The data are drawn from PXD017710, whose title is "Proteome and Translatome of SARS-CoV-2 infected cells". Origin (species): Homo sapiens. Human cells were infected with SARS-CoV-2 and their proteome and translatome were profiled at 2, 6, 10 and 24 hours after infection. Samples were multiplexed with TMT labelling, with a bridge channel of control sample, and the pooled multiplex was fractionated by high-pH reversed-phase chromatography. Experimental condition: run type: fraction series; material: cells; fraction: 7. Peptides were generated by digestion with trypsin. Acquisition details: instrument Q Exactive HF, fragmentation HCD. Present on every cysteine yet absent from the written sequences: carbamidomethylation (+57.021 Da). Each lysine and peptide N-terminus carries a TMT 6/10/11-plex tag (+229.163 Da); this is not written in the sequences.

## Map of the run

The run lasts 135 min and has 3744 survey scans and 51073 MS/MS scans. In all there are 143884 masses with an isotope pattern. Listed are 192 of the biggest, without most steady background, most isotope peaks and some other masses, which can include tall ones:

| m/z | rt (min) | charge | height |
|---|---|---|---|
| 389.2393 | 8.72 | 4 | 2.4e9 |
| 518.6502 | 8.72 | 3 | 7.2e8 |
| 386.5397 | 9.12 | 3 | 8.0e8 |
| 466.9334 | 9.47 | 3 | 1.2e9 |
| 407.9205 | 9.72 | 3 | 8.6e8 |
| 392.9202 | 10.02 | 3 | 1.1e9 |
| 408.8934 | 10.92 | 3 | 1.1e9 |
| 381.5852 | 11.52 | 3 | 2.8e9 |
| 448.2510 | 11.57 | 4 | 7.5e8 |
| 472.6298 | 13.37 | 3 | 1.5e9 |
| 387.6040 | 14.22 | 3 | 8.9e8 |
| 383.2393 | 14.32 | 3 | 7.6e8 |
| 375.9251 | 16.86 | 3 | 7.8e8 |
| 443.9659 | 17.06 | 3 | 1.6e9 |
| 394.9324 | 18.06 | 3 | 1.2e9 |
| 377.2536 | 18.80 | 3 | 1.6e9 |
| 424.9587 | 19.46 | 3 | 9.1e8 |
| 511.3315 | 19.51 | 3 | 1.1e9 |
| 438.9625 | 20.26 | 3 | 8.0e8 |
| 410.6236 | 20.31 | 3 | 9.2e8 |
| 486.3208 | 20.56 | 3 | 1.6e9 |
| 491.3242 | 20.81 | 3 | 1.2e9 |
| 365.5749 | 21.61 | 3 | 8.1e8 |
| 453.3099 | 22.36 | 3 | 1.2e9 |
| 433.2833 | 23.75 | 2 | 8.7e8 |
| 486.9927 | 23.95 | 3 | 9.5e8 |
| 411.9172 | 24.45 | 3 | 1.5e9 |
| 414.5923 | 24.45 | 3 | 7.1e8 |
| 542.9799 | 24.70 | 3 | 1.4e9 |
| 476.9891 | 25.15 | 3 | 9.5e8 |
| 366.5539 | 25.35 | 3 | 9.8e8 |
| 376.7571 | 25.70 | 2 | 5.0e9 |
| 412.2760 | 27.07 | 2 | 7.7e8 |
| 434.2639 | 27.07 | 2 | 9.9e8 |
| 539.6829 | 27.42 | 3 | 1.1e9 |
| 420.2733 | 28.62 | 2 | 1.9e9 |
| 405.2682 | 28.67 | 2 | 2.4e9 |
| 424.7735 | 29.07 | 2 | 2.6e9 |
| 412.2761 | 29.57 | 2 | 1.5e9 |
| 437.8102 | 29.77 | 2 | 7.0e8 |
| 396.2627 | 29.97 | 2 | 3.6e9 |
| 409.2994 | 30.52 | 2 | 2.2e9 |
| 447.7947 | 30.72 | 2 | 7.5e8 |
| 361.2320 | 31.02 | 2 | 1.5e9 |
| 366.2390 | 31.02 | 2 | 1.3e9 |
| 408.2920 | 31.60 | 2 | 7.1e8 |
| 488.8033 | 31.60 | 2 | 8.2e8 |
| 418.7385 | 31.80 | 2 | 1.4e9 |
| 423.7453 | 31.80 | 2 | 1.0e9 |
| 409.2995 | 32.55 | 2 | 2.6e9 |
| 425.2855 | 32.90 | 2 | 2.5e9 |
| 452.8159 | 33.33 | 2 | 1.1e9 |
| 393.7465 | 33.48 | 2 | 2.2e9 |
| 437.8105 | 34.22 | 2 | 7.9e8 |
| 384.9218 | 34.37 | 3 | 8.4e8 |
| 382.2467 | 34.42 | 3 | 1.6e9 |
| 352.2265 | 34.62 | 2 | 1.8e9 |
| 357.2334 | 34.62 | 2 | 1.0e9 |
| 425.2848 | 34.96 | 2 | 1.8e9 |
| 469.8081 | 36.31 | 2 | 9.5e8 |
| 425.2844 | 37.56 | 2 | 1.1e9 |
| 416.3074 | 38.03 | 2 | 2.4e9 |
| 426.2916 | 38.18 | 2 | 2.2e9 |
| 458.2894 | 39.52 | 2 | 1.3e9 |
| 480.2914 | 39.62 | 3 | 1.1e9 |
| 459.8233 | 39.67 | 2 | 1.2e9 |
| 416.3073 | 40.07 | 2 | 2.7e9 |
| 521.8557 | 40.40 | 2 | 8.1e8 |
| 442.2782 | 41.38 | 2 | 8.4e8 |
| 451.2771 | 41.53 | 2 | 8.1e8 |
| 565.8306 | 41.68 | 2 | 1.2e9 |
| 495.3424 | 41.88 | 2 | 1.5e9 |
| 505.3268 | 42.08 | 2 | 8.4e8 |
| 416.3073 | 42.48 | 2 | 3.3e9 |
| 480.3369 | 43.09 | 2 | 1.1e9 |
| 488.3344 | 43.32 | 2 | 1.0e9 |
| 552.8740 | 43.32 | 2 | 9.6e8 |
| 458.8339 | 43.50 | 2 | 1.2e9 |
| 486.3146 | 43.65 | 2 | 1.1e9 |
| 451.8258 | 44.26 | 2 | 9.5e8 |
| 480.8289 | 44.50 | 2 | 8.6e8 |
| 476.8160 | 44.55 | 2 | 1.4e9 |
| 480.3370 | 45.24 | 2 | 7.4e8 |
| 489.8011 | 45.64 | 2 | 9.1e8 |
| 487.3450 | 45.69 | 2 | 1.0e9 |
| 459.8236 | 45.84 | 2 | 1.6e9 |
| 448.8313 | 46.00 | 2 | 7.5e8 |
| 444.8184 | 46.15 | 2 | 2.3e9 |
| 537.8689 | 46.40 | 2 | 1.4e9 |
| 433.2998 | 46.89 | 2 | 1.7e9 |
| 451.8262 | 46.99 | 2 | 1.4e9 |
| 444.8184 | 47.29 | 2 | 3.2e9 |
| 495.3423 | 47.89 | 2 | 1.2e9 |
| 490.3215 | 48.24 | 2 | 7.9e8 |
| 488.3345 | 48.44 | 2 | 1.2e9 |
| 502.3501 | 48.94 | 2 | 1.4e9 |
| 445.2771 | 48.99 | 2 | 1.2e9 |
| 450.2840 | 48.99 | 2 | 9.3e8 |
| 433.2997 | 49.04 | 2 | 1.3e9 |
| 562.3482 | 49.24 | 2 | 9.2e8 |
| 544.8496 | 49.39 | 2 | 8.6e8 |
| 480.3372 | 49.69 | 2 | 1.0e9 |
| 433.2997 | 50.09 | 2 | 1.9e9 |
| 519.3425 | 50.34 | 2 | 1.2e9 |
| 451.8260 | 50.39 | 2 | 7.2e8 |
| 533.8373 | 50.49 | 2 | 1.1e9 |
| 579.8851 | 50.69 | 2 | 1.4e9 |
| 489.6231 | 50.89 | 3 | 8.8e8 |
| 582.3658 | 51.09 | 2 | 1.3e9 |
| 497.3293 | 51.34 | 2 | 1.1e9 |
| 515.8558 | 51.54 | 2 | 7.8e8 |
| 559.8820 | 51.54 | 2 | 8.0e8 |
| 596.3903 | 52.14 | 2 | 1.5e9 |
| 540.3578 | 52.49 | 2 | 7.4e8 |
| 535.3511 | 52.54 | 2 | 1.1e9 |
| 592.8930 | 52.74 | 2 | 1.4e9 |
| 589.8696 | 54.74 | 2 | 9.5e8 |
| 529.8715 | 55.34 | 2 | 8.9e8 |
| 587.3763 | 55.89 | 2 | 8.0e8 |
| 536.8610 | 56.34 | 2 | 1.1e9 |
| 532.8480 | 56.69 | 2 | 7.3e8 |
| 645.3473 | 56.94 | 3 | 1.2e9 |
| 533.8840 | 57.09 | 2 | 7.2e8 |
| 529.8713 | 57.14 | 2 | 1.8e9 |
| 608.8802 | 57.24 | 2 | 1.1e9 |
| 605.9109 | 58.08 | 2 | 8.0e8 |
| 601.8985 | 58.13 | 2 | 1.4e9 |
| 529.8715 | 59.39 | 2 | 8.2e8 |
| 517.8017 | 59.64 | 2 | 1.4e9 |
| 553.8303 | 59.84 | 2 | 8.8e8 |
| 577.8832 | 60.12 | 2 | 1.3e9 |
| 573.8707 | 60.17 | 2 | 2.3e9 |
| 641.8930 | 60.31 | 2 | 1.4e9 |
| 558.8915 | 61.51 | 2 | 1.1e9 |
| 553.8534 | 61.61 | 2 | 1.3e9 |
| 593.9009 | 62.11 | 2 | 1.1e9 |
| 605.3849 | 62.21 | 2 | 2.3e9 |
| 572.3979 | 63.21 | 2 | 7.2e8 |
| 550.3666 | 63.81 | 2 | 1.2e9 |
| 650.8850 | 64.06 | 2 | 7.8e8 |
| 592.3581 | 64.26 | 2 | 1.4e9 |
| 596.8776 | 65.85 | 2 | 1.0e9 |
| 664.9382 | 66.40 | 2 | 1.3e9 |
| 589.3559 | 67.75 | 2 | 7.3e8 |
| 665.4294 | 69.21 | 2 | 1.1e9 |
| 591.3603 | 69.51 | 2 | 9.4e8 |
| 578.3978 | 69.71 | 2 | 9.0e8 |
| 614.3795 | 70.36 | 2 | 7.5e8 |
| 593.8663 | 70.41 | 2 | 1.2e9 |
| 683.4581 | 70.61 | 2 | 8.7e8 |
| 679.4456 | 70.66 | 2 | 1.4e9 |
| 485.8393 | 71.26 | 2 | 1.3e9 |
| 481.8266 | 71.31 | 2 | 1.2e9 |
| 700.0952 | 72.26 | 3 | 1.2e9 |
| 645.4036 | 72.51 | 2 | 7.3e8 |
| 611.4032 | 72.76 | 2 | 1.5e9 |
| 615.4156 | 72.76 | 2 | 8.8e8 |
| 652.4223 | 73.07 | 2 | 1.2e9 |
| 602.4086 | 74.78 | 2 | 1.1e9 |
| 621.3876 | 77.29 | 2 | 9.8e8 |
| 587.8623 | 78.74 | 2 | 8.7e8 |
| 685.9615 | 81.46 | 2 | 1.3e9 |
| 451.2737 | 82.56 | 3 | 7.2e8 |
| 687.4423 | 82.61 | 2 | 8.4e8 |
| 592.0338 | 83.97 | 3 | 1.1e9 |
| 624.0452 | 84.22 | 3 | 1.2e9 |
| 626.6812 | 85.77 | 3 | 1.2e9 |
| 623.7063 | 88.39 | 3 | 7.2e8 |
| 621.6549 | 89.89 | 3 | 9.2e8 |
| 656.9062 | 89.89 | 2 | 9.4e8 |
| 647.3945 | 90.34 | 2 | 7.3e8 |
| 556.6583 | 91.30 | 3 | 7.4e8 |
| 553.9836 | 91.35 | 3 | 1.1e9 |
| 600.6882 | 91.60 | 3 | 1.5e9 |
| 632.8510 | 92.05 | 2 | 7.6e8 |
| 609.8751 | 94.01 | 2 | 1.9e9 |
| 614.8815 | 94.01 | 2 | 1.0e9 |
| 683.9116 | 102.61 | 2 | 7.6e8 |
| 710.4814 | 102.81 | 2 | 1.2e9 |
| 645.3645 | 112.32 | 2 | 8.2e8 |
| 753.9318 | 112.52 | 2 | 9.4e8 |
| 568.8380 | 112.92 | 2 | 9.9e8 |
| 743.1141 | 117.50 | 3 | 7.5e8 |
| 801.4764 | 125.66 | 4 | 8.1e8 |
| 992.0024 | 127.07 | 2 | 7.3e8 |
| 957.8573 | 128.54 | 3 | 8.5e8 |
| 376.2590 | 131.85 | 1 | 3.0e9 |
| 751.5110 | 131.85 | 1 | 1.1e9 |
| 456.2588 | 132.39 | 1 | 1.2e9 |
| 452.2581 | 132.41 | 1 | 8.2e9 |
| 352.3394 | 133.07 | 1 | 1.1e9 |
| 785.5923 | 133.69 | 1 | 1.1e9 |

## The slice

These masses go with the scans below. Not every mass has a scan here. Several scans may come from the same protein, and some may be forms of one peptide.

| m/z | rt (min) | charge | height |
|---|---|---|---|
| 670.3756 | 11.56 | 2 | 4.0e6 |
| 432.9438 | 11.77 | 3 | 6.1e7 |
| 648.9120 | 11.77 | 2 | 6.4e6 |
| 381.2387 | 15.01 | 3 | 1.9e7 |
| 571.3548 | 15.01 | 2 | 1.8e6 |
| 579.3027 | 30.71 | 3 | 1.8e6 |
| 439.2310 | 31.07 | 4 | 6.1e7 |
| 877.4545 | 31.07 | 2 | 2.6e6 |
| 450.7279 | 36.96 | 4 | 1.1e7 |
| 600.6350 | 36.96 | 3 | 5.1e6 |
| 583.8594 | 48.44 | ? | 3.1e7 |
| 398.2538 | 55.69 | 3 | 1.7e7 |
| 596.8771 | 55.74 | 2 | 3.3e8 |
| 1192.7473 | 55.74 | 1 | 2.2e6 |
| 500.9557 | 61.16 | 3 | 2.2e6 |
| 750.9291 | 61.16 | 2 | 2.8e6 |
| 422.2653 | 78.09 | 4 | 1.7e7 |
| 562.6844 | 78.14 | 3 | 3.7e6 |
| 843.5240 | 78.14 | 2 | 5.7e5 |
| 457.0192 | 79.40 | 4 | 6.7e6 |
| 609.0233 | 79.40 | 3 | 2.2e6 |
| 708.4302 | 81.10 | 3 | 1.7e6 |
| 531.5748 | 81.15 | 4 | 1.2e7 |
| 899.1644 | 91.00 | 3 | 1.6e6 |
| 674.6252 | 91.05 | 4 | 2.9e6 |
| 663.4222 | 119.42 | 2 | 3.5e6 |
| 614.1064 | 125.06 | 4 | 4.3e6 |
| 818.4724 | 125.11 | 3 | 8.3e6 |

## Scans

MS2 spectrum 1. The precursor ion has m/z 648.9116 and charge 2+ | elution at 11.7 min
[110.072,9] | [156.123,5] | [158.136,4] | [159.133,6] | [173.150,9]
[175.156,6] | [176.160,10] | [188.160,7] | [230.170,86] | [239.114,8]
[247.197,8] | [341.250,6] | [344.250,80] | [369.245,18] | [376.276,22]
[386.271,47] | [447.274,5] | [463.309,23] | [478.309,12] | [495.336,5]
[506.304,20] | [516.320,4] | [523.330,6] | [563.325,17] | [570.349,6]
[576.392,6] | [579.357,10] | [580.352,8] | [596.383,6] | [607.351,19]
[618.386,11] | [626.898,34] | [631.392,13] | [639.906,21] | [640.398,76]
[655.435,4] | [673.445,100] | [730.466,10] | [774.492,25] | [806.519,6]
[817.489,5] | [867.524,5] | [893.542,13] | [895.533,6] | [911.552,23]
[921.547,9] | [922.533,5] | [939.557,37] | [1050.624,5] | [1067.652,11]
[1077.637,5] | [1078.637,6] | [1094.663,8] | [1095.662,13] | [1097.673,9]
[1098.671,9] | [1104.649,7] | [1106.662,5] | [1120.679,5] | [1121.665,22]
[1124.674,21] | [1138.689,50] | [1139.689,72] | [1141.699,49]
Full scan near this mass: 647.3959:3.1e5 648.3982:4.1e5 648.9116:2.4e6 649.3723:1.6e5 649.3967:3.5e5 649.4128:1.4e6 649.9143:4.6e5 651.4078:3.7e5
Plausible peptides: {"RHTPLSK": 0.99}
From: Small ubiquitin-related modifier 3 (SUMO3, P55854) (or a close relative)
Peaks accounted for: imm H at 110.07, whole tag at 230.17, y1 at 376.28, b1 at 386.27, y6-H2O++ at 447.27, y2 at 463.31, a2 at 495.34, b2-NH3 at 506.30, b2 at 523.33, y3 at 576.39, a3 at 596.38, b3-NH3 at 607.35, precursor-H2O++ at 639.91, precursor-NH3++ at 640.40, y4-H2O at 655.44, y4 at 673.45, y5 at 774.49, b5-NH3 at 817.49, y6-H2O at 893.54, y6 at 911.55, b6 at 921.55

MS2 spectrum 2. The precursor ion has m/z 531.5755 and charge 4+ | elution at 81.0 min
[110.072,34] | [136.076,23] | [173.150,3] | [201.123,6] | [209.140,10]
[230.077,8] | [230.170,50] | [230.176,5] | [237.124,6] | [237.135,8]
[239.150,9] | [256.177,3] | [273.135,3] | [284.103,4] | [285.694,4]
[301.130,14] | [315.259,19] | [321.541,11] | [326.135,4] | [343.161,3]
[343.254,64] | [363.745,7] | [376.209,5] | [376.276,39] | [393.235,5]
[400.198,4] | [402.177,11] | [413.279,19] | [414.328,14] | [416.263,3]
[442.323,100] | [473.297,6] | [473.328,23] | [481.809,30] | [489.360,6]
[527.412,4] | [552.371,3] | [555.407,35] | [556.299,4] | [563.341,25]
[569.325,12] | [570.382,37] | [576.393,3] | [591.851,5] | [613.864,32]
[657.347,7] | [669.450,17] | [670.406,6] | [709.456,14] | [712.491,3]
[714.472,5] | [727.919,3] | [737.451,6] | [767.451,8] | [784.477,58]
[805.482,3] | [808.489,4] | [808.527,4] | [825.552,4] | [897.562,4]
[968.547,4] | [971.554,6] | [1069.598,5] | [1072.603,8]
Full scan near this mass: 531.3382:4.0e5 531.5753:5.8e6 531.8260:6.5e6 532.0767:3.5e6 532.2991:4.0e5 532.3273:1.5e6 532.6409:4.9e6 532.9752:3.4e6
Plausible peptides: {"LVINDLTYHVRPPK": 0.99}
From: Calcium uniporter protein, mitochondrial (MCU, Q8NE86)
Peaks accounted for: imm H at 110.07, imm Y at 136.08, int(HV-CO) at 209.14, int(ND) at 230.08, whole tag at 230.17, int(HV) at 237.14, int(VR) at 256.18, int(YH-CO) at 273.14, y3++ at 285.69, int(YH) at 301.13, a1 at 315.26, y6+++ at 321.54, int(IND) at 343.16, b1 at 343.25, y4++ at 363.75, y1 at 376.28, int(HVR) at 393.24, int(YHV) at 400.20, int(TYH) at 402.18, y5++ at 413.28, a2 at 414.33, b2 at 442.32, y6-NH3++ at 473.30, y2 at 473.33, y6++ at 481.81, a3 at 527.41, y3-H2O at 552.37, b3 at 555.41, int(YHVR) at 556.30, y7++ at 563.34, y3 at 570.38, y8++ at 613.86, b4 at 669.45, y9++ at 670.41, y4-NH3 at 709.46, y10++ at 727.92, b5-NH3 at 767.45, b5 at 784.48, y5-NH3 at 808.53, y5 at 825.55, b6 at 897.56

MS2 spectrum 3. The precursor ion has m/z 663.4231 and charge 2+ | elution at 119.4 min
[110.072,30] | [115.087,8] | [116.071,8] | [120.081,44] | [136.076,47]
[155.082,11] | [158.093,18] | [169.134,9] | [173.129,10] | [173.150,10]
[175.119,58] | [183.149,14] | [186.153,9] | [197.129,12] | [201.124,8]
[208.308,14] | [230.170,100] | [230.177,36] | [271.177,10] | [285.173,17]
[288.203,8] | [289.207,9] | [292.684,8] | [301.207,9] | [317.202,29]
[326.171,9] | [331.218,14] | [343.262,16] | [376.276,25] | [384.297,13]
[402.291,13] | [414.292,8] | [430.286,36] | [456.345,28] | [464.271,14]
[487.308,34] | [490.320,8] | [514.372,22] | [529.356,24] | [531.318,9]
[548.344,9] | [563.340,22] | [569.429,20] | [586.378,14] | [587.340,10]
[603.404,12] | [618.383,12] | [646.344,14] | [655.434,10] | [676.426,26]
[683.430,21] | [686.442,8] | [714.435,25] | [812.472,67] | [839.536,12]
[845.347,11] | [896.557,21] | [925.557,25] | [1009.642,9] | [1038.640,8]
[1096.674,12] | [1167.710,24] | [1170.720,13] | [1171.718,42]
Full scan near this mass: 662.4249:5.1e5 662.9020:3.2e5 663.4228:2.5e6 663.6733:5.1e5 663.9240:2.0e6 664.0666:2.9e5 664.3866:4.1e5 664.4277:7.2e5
Plausible peptides: {"SLGPVELLLR": 0.99}
From: Serine/threonine-protein kinase N1 (PKN1, Q16512)
Peaks accounted for: y1-NH3 at 158.09, y1 at 175.12, whole tag at 230.17, y2-NH3 at 271.18, y2 at 288.20, a1 at 289.21, b1 at 317.20, int(PVE) at 326.17, a2 at 402.29, b2 at 430.29, b3 at 487.31, y4 at 514.37, a5 at 655.43, b5 at 683.43, b6 at 812.47, y7 at 839.54, y8 at 896.56, b7 at 925.56, y9 at 1009.64, b8 at 1038.64

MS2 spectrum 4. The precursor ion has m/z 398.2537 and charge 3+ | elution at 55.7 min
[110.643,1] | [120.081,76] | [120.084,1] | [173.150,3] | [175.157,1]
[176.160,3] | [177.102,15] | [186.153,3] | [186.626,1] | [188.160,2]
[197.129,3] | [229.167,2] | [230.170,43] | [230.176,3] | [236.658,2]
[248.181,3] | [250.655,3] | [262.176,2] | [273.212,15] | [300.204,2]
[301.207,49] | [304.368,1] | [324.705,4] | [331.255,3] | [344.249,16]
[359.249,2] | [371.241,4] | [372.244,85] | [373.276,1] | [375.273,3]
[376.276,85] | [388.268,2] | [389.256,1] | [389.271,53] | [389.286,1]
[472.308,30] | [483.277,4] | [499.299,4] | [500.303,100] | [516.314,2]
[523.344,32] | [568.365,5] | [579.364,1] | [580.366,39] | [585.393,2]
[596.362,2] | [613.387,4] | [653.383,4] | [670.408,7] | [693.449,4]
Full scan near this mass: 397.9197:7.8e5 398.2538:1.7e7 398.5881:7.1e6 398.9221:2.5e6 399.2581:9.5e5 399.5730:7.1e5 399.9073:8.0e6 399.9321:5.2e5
Plausible peptides: {"AAQLGFK": 0.99}
From: Dihydrolipoyl dehydrogenase, mitochondrial (DLD, P09622)
Peaks accounted for: imm F at 120.08, whole tag at 230.17, y2++ at 262.18, a1 at 273.21, b1 at 301.21, a2 at 344.25, y1-NH3 at 359.25, b2 at 372.24, y1 at 376.28, a3 at 472.31, b3-NH3 at 483.28, b3 at 500.30, y2 at 523.34, y3 at 580.37, a4 at 585.39, b4-NH3 at 596.36, b4 at 613.39, b5-NH3 at 653.38, b5 at 670.41, y4 at 693.45

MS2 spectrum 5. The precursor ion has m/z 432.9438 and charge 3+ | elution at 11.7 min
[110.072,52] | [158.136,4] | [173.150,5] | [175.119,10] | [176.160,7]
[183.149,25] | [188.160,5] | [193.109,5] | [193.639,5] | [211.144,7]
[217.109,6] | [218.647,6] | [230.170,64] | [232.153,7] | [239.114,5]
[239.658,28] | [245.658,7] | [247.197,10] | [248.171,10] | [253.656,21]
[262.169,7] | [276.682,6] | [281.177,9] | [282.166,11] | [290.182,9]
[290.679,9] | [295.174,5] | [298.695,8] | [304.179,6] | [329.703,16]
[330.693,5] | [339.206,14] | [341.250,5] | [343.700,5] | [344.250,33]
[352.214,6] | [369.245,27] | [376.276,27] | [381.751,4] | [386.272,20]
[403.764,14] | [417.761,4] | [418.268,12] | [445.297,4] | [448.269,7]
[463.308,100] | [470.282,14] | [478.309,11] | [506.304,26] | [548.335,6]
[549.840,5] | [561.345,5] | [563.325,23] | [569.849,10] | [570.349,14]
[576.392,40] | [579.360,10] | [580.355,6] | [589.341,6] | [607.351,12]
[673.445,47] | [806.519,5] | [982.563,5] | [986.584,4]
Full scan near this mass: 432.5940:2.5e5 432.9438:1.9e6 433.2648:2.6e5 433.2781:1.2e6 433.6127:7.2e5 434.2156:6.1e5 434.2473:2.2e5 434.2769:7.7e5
The same neutral mass as scan 1, at another charge and at about the same time. Shared peaks include that scan's b1, y1, y2, y3 and y4.
Plausible peptides: {"RHTPLSK": 0.99}
From: Small ubiquitin-related modifier 3 (SUMO3, P55854) (or a close relative)
Peaks accounted for: imm H at 110.07, int(PL-CO) at 183.15, b1++ at 193.64, int(PL) at 211.14, whole tag at 230.17, int(HT) at 239.11, b2-NH3++ at 253.66, b2++ at 262.17, b3-NH3++ at 304.18, b4-H2O++ at 352.21, y1 at 376.28, b1 at 386.27, b5++ at 417.76, y2-H2O at 445.30, y2 at 463.31, b2-NH3 at 506.30, y3 at 576.39, b3-NH3 at 607.35, y4 at 673.45

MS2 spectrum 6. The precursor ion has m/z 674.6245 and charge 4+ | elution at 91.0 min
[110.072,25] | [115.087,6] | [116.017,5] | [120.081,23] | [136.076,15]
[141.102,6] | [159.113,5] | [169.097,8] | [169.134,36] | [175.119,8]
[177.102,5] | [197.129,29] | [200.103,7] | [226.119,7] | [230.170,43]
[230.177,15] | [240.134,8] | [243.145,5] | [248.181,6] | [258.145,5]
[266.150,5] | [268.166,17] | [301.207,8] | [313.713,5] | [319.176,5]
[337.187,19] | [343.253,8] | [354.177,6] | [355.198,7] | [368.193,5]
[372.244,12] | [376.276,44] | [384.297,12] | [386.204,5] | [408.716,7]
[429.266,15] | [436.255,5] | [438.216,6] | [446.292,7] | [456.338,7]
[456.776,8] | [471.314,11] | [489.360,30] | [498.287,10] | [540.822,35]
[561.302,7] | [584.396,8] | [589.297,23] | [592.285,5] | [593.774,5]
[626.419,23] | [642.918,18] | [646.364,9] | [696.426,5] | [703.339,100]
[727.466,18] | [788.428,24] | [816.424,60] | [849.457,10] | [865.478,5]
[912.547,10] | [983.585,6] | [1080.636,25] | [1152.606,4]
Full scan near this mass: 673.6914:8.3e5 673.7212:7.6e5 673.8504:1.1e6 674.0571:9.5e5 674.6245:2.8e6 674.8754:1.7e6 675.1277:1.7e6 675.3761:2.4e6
Plausible peptides: {"AAGCNIPVASVAAGFPAGQTHLK": 0.99}
From: Deoxyribose-phosphate aldolase (DERA, Q9Y315)
Peaks accounted for: imm H at 110.07, imm F at 120.08, int(PA-CO) at 141.10, int(PA) at 169.10, int(PV-CO) at 169.13, int(PV) at 197.13, int(AAG) at 200.10, int(PAG) at 226.12, whole tag at 230.17, int(VAS-H2O) at 240.13, int(VAS) at 258.15, int(PVA) at 268.17, b1 at 301.21, y3++ at 313.71, int(PAGQ) at 354.18, int(PVAS) at 355.20, b2 at 372.24, y1 at 376.28, b3 at 429.27, y6++ at 456.78, y2 at 489.36, y8++ at 540.82, a4 at 561.30, b4 at 589.30, int(PAGQTH) at 592.29, y3 at 626.42, b5 at 703.34, y4 at 727.47, a6 at 788.43, b6 at 816.42, y6 at 912.55, y7 at 983.59, y8 at 1080.64, b10-H2O at 1152.61

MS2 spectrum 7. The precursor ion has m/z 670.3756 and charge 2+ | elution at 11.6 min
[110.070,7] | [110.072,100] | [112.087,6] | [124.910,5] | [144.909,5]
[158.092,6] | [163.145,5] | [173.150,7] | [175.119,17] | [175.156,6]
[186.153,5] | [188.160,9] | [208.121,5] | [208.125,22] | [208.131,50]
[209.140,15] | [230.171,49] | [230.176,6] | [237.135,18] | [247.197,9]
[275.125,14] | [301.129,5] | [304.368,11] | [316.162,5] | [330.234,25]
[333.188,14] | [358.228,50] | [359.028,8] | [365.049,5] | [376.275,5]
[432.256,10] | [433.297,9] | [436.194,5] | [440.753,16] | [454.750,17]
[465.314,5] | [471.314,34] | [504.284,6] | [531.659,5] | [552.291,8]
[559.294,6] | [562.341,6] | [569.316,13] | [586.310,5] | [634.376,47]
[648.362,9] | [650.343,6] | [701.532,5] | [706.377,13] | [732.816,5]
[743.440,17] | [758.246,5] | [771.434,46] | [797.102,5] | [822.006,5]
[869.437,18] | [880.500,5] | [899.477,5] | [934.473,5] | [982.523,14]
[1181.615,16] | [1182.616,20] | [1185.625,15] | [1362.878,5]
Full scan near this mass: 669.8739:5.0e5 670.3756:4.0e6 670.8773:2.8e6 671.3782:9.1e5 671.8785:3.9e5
Plausible peptides: {"QIYHHVTGR": 0.99}
From: Deoxyribose-phosphate aldolase (DERA, Q9Y315)
Peaks accounted for: imm H at 110.07, imm R-NH3 at 112.09, y1-NH3 at 158.09, y1 at 175.12, y4-NH3++ at 208.12, int(HV-CO) at 209.14, whole tag at 230.17, int(HV) at 237.14, int(HH) at 275.13, int(YH) at 301.13, y3-NH3 at 316.16, a1 at 330.23, y3 at 333.19, b1 at 358.23, y4 at 432.26, b5++ at 454.75, b2 at 471.31, b6++ at 504.28, y5-NH3 at 552.29, y5 at 569.32, b3 at 634.38, y6 at 706.38, a4 at 743.44, b4 at 771.43, y7 at 869.44, y8 at 982.52

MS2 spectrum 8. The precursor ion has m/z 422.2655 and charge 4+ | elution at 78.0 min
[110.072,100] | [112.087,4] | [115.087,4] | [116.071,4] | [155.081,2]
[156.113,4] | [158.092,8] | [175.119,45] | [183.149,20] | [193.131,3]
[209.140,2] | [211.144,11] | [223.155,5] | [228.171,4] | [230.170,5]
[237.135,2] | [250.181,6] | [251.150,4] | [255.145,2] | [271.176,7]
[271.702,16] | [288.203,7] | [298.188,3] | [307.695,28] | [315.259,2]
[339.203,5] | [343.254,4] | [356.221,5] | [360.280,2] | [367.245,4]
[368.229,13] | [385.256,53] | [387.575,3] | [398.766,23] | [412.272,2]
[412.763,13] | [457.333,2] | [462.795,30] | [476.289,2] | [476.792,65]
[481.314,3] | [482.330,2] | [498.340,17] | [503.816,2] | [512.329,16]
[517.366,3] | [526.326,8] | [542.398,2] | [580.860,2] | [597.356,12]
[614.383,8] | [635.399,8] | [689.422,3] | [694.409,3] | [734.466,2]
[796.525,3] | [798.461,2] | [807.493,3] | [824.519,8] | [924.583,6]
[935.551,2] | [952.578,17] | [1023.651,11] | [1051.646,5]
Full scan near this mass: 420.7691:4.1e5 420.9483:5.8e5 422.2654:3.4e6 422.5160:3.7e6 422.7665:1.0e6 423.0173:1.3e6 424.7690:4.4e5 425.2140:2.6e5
Plausible peptides: {"LRDPLQVHLPLR": 0.99}
From: Calcium uniporter protein, mitochondrial (MCU, Q8NE86)
Peaks accounted for: imm H at 110.07, imm R-NH3 at 112.09, y1-NH3 at 158.09, y1 at 175.12, int(PL-CO) at 183.15, y3++ at 193.13, int(VH-CO) at 209.14, int(PL) at 211.14, int(HL-CO) at 223.16, whole tag at 230.17, int(VH) at 237.14, b2++ at 250.18, int(HL) at 251.15, y2-NH3 at 271.18, y2 at 288.20, b3++ at 307.70, a1 at 315.26, int(PLQ) at 339.20, b1 at 343.25, b4++ at 356.22, y3-H2O at 367.25, y3-NH3 at 368.23, y3 at 385.26, b5++ at 412.76, b6++ at 476.79, y4-NH3 at 481.31, b2-NH3 at 482.33, y4 at 498.34, b7++ at 526.33, b3-NH3 at 597.36, b3 at 614.38, y5 at 635.40, b4-NH3 at 694.41, y6 at 734.47, a5 at 796.53, b5-NH3 at 807.49, b5 at 824.52, a6 at 924.58, b6-NH3 at 935.55, b6 at 952.58, a7 at 1023.65, b7 at 1051.65

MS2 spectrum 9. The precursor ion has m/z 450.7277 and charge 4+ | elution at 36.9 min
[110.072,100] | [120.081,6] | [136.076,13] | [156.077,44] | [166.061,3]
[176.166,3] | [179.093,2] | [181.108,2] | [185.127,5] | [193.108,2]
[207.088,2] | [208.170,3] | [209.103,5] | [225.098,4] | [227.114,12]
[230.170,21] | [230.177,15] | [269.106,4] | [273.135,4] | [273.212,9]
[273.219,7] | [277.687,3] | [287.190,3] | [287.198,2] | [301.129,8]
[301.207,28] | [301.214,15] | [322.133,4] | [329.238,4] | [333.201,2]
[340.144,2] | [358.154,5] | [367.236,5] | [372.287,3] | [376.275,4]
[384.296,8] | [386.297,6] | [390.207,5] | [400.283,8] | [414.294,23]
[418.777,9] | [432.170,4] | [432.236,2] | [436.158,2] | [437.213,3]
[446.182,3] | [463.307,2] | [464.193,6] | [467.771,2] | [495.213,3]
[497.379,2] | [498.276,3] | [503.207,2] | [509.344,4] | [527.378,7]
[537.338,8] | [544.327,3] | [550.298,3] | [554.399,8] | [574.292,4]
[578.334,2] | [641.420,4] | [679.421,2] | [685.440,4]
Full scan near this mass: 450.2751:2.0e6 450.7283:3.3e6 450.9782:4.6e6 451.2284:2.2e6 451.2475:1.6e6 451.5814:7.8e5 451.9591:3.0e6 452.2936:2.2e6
Plausible peptides: {"ALLNNSHYYHMAH": 0.99}
From: Dihydrolipoyl dehydrogenase, mitochondrial (DLD, P09622)
Peaks accounted for: imm H at 110.07, imm Y at 136.08, y1 at 156.08, int(SH-H2O) at 207.09, y2-H2O at 209.10, int(SH) at 225.10, y2 at 227.11, whole tag at 230.17, int(HM) at 269.11, int(HY-CO) at 273.14, a1 at 273.21, int(HY) at 301.13, b1 at 301.21, y3-H2O at 340.14, y3 at 358.15, a2 at 386.30, b2 at 414.29, int(YHM) at 432.17, int(HYY) at 464.19, y4 at 495.21, int(YHMA) at 503.21, b3 at 527.38, b4 at 641.42

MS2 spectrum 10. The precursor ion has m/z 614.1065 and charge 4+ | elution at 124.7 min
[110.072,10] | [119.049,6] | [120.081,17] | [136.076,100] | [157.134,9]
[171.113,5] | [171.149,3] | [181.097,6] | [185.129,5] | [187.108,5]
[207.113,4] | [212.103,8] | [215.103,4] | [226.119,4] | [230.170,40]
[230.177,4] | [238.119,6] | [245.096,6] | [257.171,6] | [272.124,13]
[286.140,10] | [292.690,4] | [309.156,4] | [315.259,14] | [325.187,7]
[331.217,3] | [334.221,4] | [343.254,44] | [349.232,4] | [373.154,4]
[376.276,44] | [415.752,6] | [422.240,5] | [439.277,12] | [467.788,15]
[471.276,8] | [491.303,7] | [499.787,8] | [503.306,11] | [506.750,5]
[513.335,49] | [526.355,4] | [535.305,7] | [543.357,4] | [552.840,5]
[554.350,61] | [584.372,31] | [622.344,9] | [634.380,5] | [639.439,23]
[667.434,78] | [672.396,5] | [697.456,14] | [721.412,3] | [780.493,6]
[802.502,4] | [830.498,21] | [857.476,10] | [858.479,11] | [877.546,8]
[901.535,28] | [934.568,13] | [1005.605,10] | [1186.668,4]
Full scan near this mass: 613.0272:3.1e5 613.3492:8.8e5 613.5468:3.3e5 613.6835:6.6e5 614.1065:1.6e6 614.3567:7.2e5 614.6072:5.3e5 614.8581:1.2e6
Plausible peptides: {"IPNIYAIGDVVAGPM(+15.99)LAHK": 0.99}
From: Dihydrolipoyl dehydrogenase, mitochondrial (DLD, P09622)
Peaks accounted for: imm H at 110.07, imm Y at 136.08, int(AI-CO) at 157.13, int(IG) at 171.11, int(AI) at 185.13, int(DV-CO) at 187.11, int(PN) at 212.10, int(DV) at 215.10, int(AGP) at 226.12, whole tag at 230.17, int(PM(+15.99)) at 245.10, y2++ at 257.17, int(GDV) at 272.12, int(IGD) at 286.14, y3++ at 292.69, a1 at 315.26, int(PNI) at 325.19, b1 at 343.25, y4++ at 349.23, int(AGPM(+15.99)) at 373.15, y1 at 376.28, y6-CH4SO++ at 439.28, y7-CH4SO++ at 467.79, y6++ at 471.28, y7++ at 499.79, y8-CH4SO++ at 503.31, y2 at 513.34, a3 at 526.36, y8++ at 535.31, b3 at 554.35, y3 at 584.37, y10++ at 634.38, a4 at 639.44, b4 at 667.43, y4 at 697.46, y5-CH4SO at 780.49, a5 at 802.50, b5 at 830.50, y6-CH4SO at 877.55, b6 at 901.54, y7-CH4SO at 934.57, y8-CH4SO at 1005.61, b9 at 1186.67

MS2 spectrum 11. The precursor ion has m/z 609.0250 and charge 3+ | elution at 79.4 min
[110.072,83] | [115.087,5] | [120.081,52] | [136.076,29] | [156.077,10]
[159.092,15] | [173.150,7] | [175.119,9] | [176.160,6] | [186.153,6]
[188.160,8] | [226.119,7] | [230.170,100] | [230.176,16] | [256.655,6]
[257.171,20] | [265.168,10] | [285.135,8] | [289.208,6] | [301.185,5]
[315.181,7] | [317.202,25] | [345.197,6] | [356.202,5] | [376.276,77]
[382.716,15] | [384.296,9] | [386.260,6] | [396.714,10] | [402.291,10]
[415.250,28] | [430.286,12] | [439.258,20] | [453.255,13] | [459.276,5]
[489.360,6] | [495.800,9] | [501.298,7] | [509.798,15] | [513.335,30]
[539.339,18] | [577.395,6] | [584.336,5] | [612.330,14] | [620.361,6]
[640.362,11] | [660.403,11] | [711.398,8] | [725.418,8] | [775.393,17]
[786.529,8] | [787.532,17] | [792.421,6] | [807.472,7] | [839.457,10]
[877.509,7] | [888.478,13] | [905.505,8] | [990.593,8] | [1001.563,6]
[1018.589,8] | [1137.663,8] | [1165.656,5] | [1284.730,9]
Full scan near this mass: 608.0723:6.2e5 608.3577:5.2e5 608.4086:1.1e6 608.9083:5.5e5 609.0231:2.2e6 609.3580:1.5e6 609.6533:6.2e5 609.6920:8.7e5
Plausible peptides: {"DRQYLLFFHK": 0.99}
From: Calcium uniporter protein, mitochondrial (MCU, Q8NE86)
Peaks accounted for: imm H at 110.07, imm F at 120.08, imm Y at 136.08, whole tag at 230.17, y2++ at 257.17, int(FH) at 285.14, b3++ at 315.18, a1 at 317.20, b1 at 345.20, y1 at 376.28, b4++ at 396.71, b5++ at 453.26, b2 at 501.30, b6++ at 509.80, y2 at 513.34, b3-NH3 at 612.33, y3 at 660.40, b4-NH3 at 775.39, b4 at 792.42, y4 at 807.47, a5 at 877.51, b5-NH3 at 888.48, b5 at 905.51, a6 at 990.59, b6-NH3 at 1001.56, b6 at 1018.59, a7 at 1137.66, b7 at 1165.66

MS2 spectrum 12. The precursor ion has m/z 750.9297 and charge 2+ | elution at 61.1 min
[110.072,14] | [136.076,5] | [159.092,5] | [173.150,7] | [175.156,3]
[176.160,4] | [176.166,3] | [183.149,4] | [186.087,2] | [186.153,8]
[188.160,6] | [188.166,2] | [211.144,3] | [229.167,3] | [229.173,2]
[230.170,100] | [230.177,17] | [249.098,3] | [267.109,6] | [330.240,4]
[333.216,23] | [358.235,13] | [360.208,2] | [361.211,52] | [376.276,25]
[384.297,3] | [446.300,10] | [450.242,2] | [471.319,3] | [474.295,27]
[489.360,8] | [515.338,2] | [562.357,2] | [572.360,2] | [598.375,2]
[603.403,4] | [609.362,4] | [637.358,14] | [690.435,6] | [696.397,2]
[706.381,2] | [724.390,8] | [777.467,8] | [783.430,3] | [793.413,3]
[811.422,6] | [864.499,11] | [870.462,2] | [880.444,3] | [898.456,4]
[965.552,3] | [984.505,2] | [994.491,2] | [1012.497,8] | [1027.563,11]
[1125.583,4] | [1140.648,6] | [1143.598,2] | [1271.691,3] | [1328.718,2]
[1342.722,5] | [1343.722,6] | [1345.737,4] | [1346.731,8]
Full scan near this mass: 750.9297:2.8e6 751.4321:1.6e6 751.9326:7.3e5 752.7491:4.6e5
Plausible peptides: {"MIYSSSNLK": 0.99}
From: RNA-binding protein 27 (RBM27, Q9P2N5)
Peaks accounted for: imm Y at 136.08, whole tag at 230.17, a1 at 333.22, b1 at 361.21, y1 at 376.28, a2 at 446.30, b2 at 474.30, y2 at 489.36, y3 at 603.40, a3 at 609.36, b3 at 637.36, y4 at 690.44, a4 at 696.40, b4-H2O at 706.38, b4 at 724.39, y5 at 777.47, a5 at 783.43, b5-H2O at 793.41, b5 at 811.42, y6 at 864.50, a6 at 870.46, b6-H2O at 880.44, b6 at 898.46, a7 at 984.51, b7-H2O at 994.49, b7 at 1012.50, y7 at 1027.56, b8 at 1125.58, y8 at 1140.65

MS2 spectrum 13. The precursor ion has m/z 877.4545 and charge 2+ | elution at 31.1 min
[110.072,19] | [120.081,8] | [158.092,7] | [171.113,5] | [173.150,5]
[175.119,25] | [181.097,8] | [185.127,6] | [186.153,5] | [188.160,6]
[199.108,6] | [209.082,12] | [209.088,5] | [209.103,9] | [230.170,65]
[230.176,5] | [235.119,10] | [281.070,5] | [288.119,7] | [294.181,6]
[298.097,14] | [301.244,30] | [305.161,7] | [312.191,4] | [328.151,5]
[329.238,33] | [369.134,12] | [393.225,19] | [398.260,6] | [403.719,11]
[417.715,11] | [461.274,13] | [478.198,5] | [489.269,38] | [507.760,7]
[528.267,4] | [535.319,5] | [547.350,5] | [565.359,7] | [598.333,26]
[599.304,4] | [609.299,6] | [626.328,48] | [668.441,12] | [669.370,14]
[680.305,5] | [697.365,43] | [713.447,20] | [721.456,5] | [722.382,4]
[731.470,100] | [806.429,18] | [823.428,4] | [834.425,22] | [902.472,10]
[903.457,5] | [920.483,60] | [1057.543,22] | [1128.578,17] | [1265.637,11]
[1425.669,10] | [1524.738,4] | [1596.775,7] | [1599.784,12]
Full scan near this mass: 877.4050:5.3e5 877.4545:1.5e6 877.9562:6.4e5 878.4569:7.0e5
Plausible peptides: {"VCHAHPTLSEAFR": 0.99}
From: Dihydrolipoyl dehydrogenase, mitochondrial (DLD, P09622)
Peaks accounted for: imm H at 110.07, imm F at 120.08, y1-NH3 at 158.09, int(PT-CO) at 171.11, y1 at 175.12, int(PT-H2O) at 181.10, int(PT) at 199.11, int(HA) at 209.10, whole tag at 230.17, int(HP) at 235.12, int(SEA) at 288.12, int(PTL-H2O) at 294.18, int(CH) at 298.10, a1 at 301.24, y2-NH3 at 305.16, int(PTL) at 312.19, b1 at 329.24, int(CHA) at 369.13, y3 at 393.23, a2 at 461.27, b2 at 489.27, b7-H2O++ at 507.76, int(PTLSE) at 528.27, a3 at 598.33, int(PTLSEA) at 599.30, y5 at 609.30, b3 at 626.33, a4 at 669.37, b4 at 697.37, y6 at 722.38, a5 at 806.43, y7 at 823.43, b5 at 834.43, y8-H2O at 902.47, y8-NH3 at 903.46, y8 at 920.48, y9 at 1057.54, y10 at 1128.58, y11 at 1265.64, y12 at 1425.67

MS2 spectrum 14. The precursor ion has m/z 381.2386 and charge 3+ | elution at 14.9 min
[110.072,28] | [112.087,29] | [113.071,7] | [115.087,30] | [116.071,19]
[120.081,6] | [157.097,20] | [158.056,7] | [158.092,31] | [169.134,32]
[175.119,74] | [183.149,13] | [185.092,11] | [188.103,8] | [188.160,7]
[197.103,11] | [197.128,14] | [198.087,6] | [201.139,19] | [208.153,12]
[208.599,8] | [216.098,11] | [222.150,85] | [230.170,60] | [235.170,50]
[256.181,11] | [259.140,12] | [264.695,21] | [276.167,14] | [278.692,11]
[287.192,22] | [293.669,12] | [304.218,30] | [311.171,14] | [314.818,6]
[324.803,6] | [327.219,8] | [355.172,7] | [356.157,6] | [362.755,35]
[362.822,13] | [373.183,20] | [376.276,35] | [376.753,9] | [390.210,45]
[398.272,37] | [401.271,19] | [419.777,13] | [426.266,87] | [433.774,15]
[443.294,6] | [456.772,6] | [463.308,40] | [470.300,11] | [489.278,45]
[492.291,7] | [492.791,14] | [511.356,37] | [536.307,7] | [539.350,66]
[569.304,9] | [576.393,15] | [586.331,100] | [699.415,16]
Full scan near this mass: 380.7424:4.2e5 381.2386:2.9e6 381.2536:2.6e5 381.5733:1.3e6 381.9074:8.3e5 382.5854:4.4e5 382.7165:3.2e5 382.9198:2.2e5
Plausible peptides: {"GRIPVNTR": 0.99}
From: Dihydrolipoyl dehydrogenase, mitochondrial (DLD, P09622)
Peaks accounted for: imm R-NH3 at 112.09, y1-NH3 at 158.09, int(PV-CO) at 169.13, y1 at 175.12, int(NT-CO) at 188.10, int(PV) at 197.13, int(NT-H2O) at 198.09, int(NT) at 216.10, b2++ at 222.15, whole tag at 230.17, y2-NH3 at 259.14, y2 at 276.17, b3++ at 278.69, b1 at 287.19, y5++ at 293.67, int(PVN) at 311.17, b4++ at 327.22, y3-NH3 at 373.18, b5++ at 376.75, y3 at 390.21, b2-NH3 at 426.27, b6++ at 433.77, b2 at 443.29, y4 at 489.28, b3-NH3 at 539.35, y5-NH3 at 569.30, y5 at 586.33, y6 at 699.42

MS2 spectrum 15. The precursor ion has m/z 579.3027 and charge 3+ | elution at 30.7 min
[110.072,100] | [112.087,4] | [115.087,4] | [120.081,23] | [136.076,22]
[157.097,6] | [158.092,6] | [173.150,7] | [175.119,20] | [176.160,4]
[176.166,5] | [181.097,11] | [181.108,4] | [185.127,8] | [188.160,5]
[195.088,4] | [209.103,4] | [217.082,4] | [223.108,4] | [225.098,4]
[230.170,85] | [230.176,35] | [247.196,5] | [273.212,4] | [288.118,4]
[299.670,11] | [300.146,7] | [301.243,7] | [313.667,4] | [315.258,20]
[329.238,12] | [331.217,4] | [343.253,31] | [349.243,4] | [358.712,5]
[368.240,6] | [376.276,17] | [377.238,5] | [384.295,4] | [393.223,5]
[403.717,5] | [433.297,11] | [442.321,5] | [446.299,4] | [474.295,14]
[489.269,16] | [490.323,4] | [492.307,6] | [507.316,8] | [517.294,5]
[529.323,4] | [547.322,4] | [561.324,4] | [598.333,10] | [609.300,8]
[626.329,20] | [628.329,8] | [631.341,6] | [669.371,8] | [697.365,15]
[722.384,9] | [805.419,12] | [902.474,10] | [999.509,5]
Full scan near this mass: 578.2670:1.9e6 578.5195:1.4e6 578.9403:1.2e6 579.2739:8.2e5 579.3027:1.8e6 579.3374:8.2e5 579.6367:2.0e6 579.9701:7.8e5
Compared with scan 13, this peptide measures about 18.01 Da lighter. Shared peaks include that scan's b1, b2, b3, b4, y1, y3, y5 and y6. Shifted by that mass: scan 13's y7 to 805.42, y8 to 902.47.
Plausible peptides: {"VCHAHPT(-18.01)LSEAFR": 0.90}
From: Dihydrolipoyl dehydrogenase, mitochondrial (DLD, P09622)
Peaks accounted for: imm H at 110.07, imm R-NH3 at 112.09, imm F at 120.08, y1-NH3 at 158.09, y1 at 175.12, whole tag at 230.17, int(SEA) at 288.12, a1 at 301.24, b3++ at 313.67, b1 at 329.24, y3 at 393.22, b2 at 489.27, a3 at 598.33, y5 at 609.30, b3 at 626.33, a4 at 669.37, b4 at 697.37, y6 at 722.38, y7 at 805.42, y8 at 902.47

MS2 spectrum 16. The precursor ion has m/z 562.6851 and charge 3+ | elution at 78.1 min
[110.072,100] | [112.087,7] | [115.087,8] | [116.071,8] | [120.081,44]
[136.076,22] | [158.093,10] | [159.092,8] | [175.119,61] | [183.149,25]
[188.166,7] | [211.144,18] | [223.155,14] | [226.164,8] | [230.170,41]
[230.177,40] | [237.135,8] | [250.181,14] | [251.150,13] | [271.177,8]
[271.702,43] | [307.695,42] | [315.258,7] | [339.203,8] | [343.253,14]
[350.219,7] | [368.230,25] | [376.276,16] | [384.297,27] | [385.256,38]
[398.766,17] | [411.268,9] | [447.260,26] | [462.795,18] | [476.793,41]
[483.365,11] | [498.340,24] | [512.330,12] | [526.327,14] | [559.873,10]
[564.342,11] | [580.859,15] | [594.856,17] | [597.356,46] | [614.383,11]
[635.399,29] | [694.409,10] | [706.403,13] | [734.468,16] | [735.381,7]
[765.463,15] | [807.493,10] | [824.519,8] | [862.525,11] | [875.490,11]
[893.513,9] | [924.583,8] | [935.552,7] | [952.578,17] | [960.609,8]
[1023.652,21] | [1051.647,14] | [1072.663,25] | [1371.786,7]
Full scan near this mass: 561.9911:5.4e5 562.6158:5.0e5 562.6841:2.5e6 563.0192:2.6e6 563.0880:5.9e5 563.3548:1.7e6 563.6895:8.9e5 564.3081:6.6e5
Same neutral mass as scan 8, at another charge and at about the same time. Shared peaks include scan 8's b6++, b7, b7++, y1, y3, y4, y5 and y6.
Plausible peptides: {"LRDPLQVHLPLR": 0.99}
From: Calcium uniporter protein, mitochondrial (MCU, Q8NE86)
Peaks accounted for: imm H at 110.07, imm R-NH3 at 112.09, y1-NH3 at 158.09, y1 at 175.12, int(PL-CO) at 183.15, int(PL) at 211.14, int(HL-CO) at 223.16, whole tag at 230.17, int(VH) at 237.14, b2++ at 250.18, int(HL) at 251.15, y2-NH3 at 271.18, b3++ at 307.70, a1 at 315.26, int(PLQ) at 339.20, b1 at 343.25, int(VHL) at 350.22, y3-NH3 at 368.23, y3 at 385.26, b6++ at 476.79, y4 at 498.34, b7++ at 526.33, b8++ at 594.86, b3-NH3 at 597.36, b3 at 614.38, y5 at 635.40, b4-NH3 at 694.41, y6 at 734.47, b5-NH3 at 807.49, b5 at 824.52, y7 at 862.53, a6 at 924.58, b6-NH3 at 935.55, b6 at 952.58, a7 at 1023.65, b7 at 1051.65, y9 at 1072.66

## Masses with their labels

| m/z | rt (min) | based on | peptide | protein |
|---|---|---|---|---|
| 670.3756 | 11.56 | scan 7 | QIYHHVTGR | DERA |
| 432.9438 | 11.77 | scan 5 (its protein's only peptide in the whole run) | RHTPLSK | SUMO3 (or a close relative) (rests on one peptide) |
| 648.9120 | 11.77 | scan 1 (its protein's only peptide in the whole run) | RHTPLSK | SUMO3 (or a close relative) (rests on one peptide) |
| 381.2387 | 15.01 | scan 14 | GRIPVNTR | DLD |
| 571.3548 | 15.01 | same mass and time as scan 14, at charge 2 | GRIPVNTR | DLD |
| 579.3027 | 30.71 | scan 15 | VCHAHPT(-18.01)LSEAFR | DLD |
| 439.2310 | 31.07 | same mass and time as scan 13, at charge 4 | VCHAHPTLSEAFR | DLD |
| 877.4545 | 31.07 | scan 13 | VCHAHPTLSEAFR | DLD |
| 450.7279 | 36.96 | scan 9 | ALLNNSHYYHMAH | DLD |
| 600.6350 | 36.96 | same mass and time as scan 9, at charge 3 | ALLNNSHYYHMAH | DLD |
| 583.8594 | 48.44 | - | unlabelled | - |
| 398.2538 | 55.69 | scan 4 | AAQLGFK | DLD |
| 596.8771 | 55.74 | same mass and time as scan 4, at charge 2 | AAQLGFK | DLD |
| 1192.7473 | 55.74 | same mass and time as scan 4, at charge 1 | AAQLGFK | DLD |
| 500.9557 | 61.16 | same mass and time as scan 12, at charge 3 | MIYSSSNLK | RBM27 |
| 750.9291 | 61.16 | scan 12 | MIYSSSNLK | RBM27 |
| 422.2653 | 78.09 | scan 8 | LRDPLQVHLPLR | MCU |
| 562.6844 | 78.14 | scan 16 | LRDPLQVHLPLR | MCU |
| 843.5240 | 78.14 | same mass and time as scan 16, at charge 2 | LRDPLQVHLPLR | MCU |
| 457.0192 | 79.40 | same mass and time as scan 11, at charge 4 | DRQYLLFFHK | MCU |
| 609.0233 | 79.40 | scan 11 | DRQYLLFFHK | MCU |
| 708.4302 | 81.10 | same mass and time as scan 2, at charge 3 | LVINDLTYHVRPPK | MCU |
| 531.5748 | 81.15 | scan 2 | LVINDLTYHVRPPK | MCU |
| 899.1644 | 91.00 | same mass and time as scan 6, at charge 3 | AAGCNIPVASVAAGFPAGQTHLK | DERA |
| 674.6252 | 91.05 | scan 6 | AAGCNIPVASVAAGFPAGQTHLK | DERA |
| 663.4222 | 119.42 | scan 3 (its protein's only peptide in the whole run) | SLGPVELLLR | PKN1 (rests on one peptide) |
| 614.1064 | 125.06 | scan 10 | IPNIYAIGDVVAGPM(+15.99)LAHK | DLD |
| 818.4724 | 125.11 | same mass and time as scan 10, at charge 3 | IPNIYAIGDVVAGPM(+15.99)LAHK | DLD |

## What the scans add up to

- Scans 2, 8, 11 and 16: 3 peptides of Calcium uniporter protein, mitochondrial (MCU, Q8NE86). These scans cover residues 151-164, 296-305 and 334-345 of its 351 residues.
- Scans 4, 9, 10, 13, 14 and 15: 5 peptides of Dihydrolipoyl dehydrogenase, mitochondrial (DLD, P09622). These scans cover residues 60-66, 90-102, 335-342, 347-365 and 483-495 of its 509 residues.
- Scans 6 and 7: 2 peptides of Deoxyribose-phosphate aldolase (DERA, Q9Y315). These scans cover residues 115-137 and 300-308 of its 318 residues.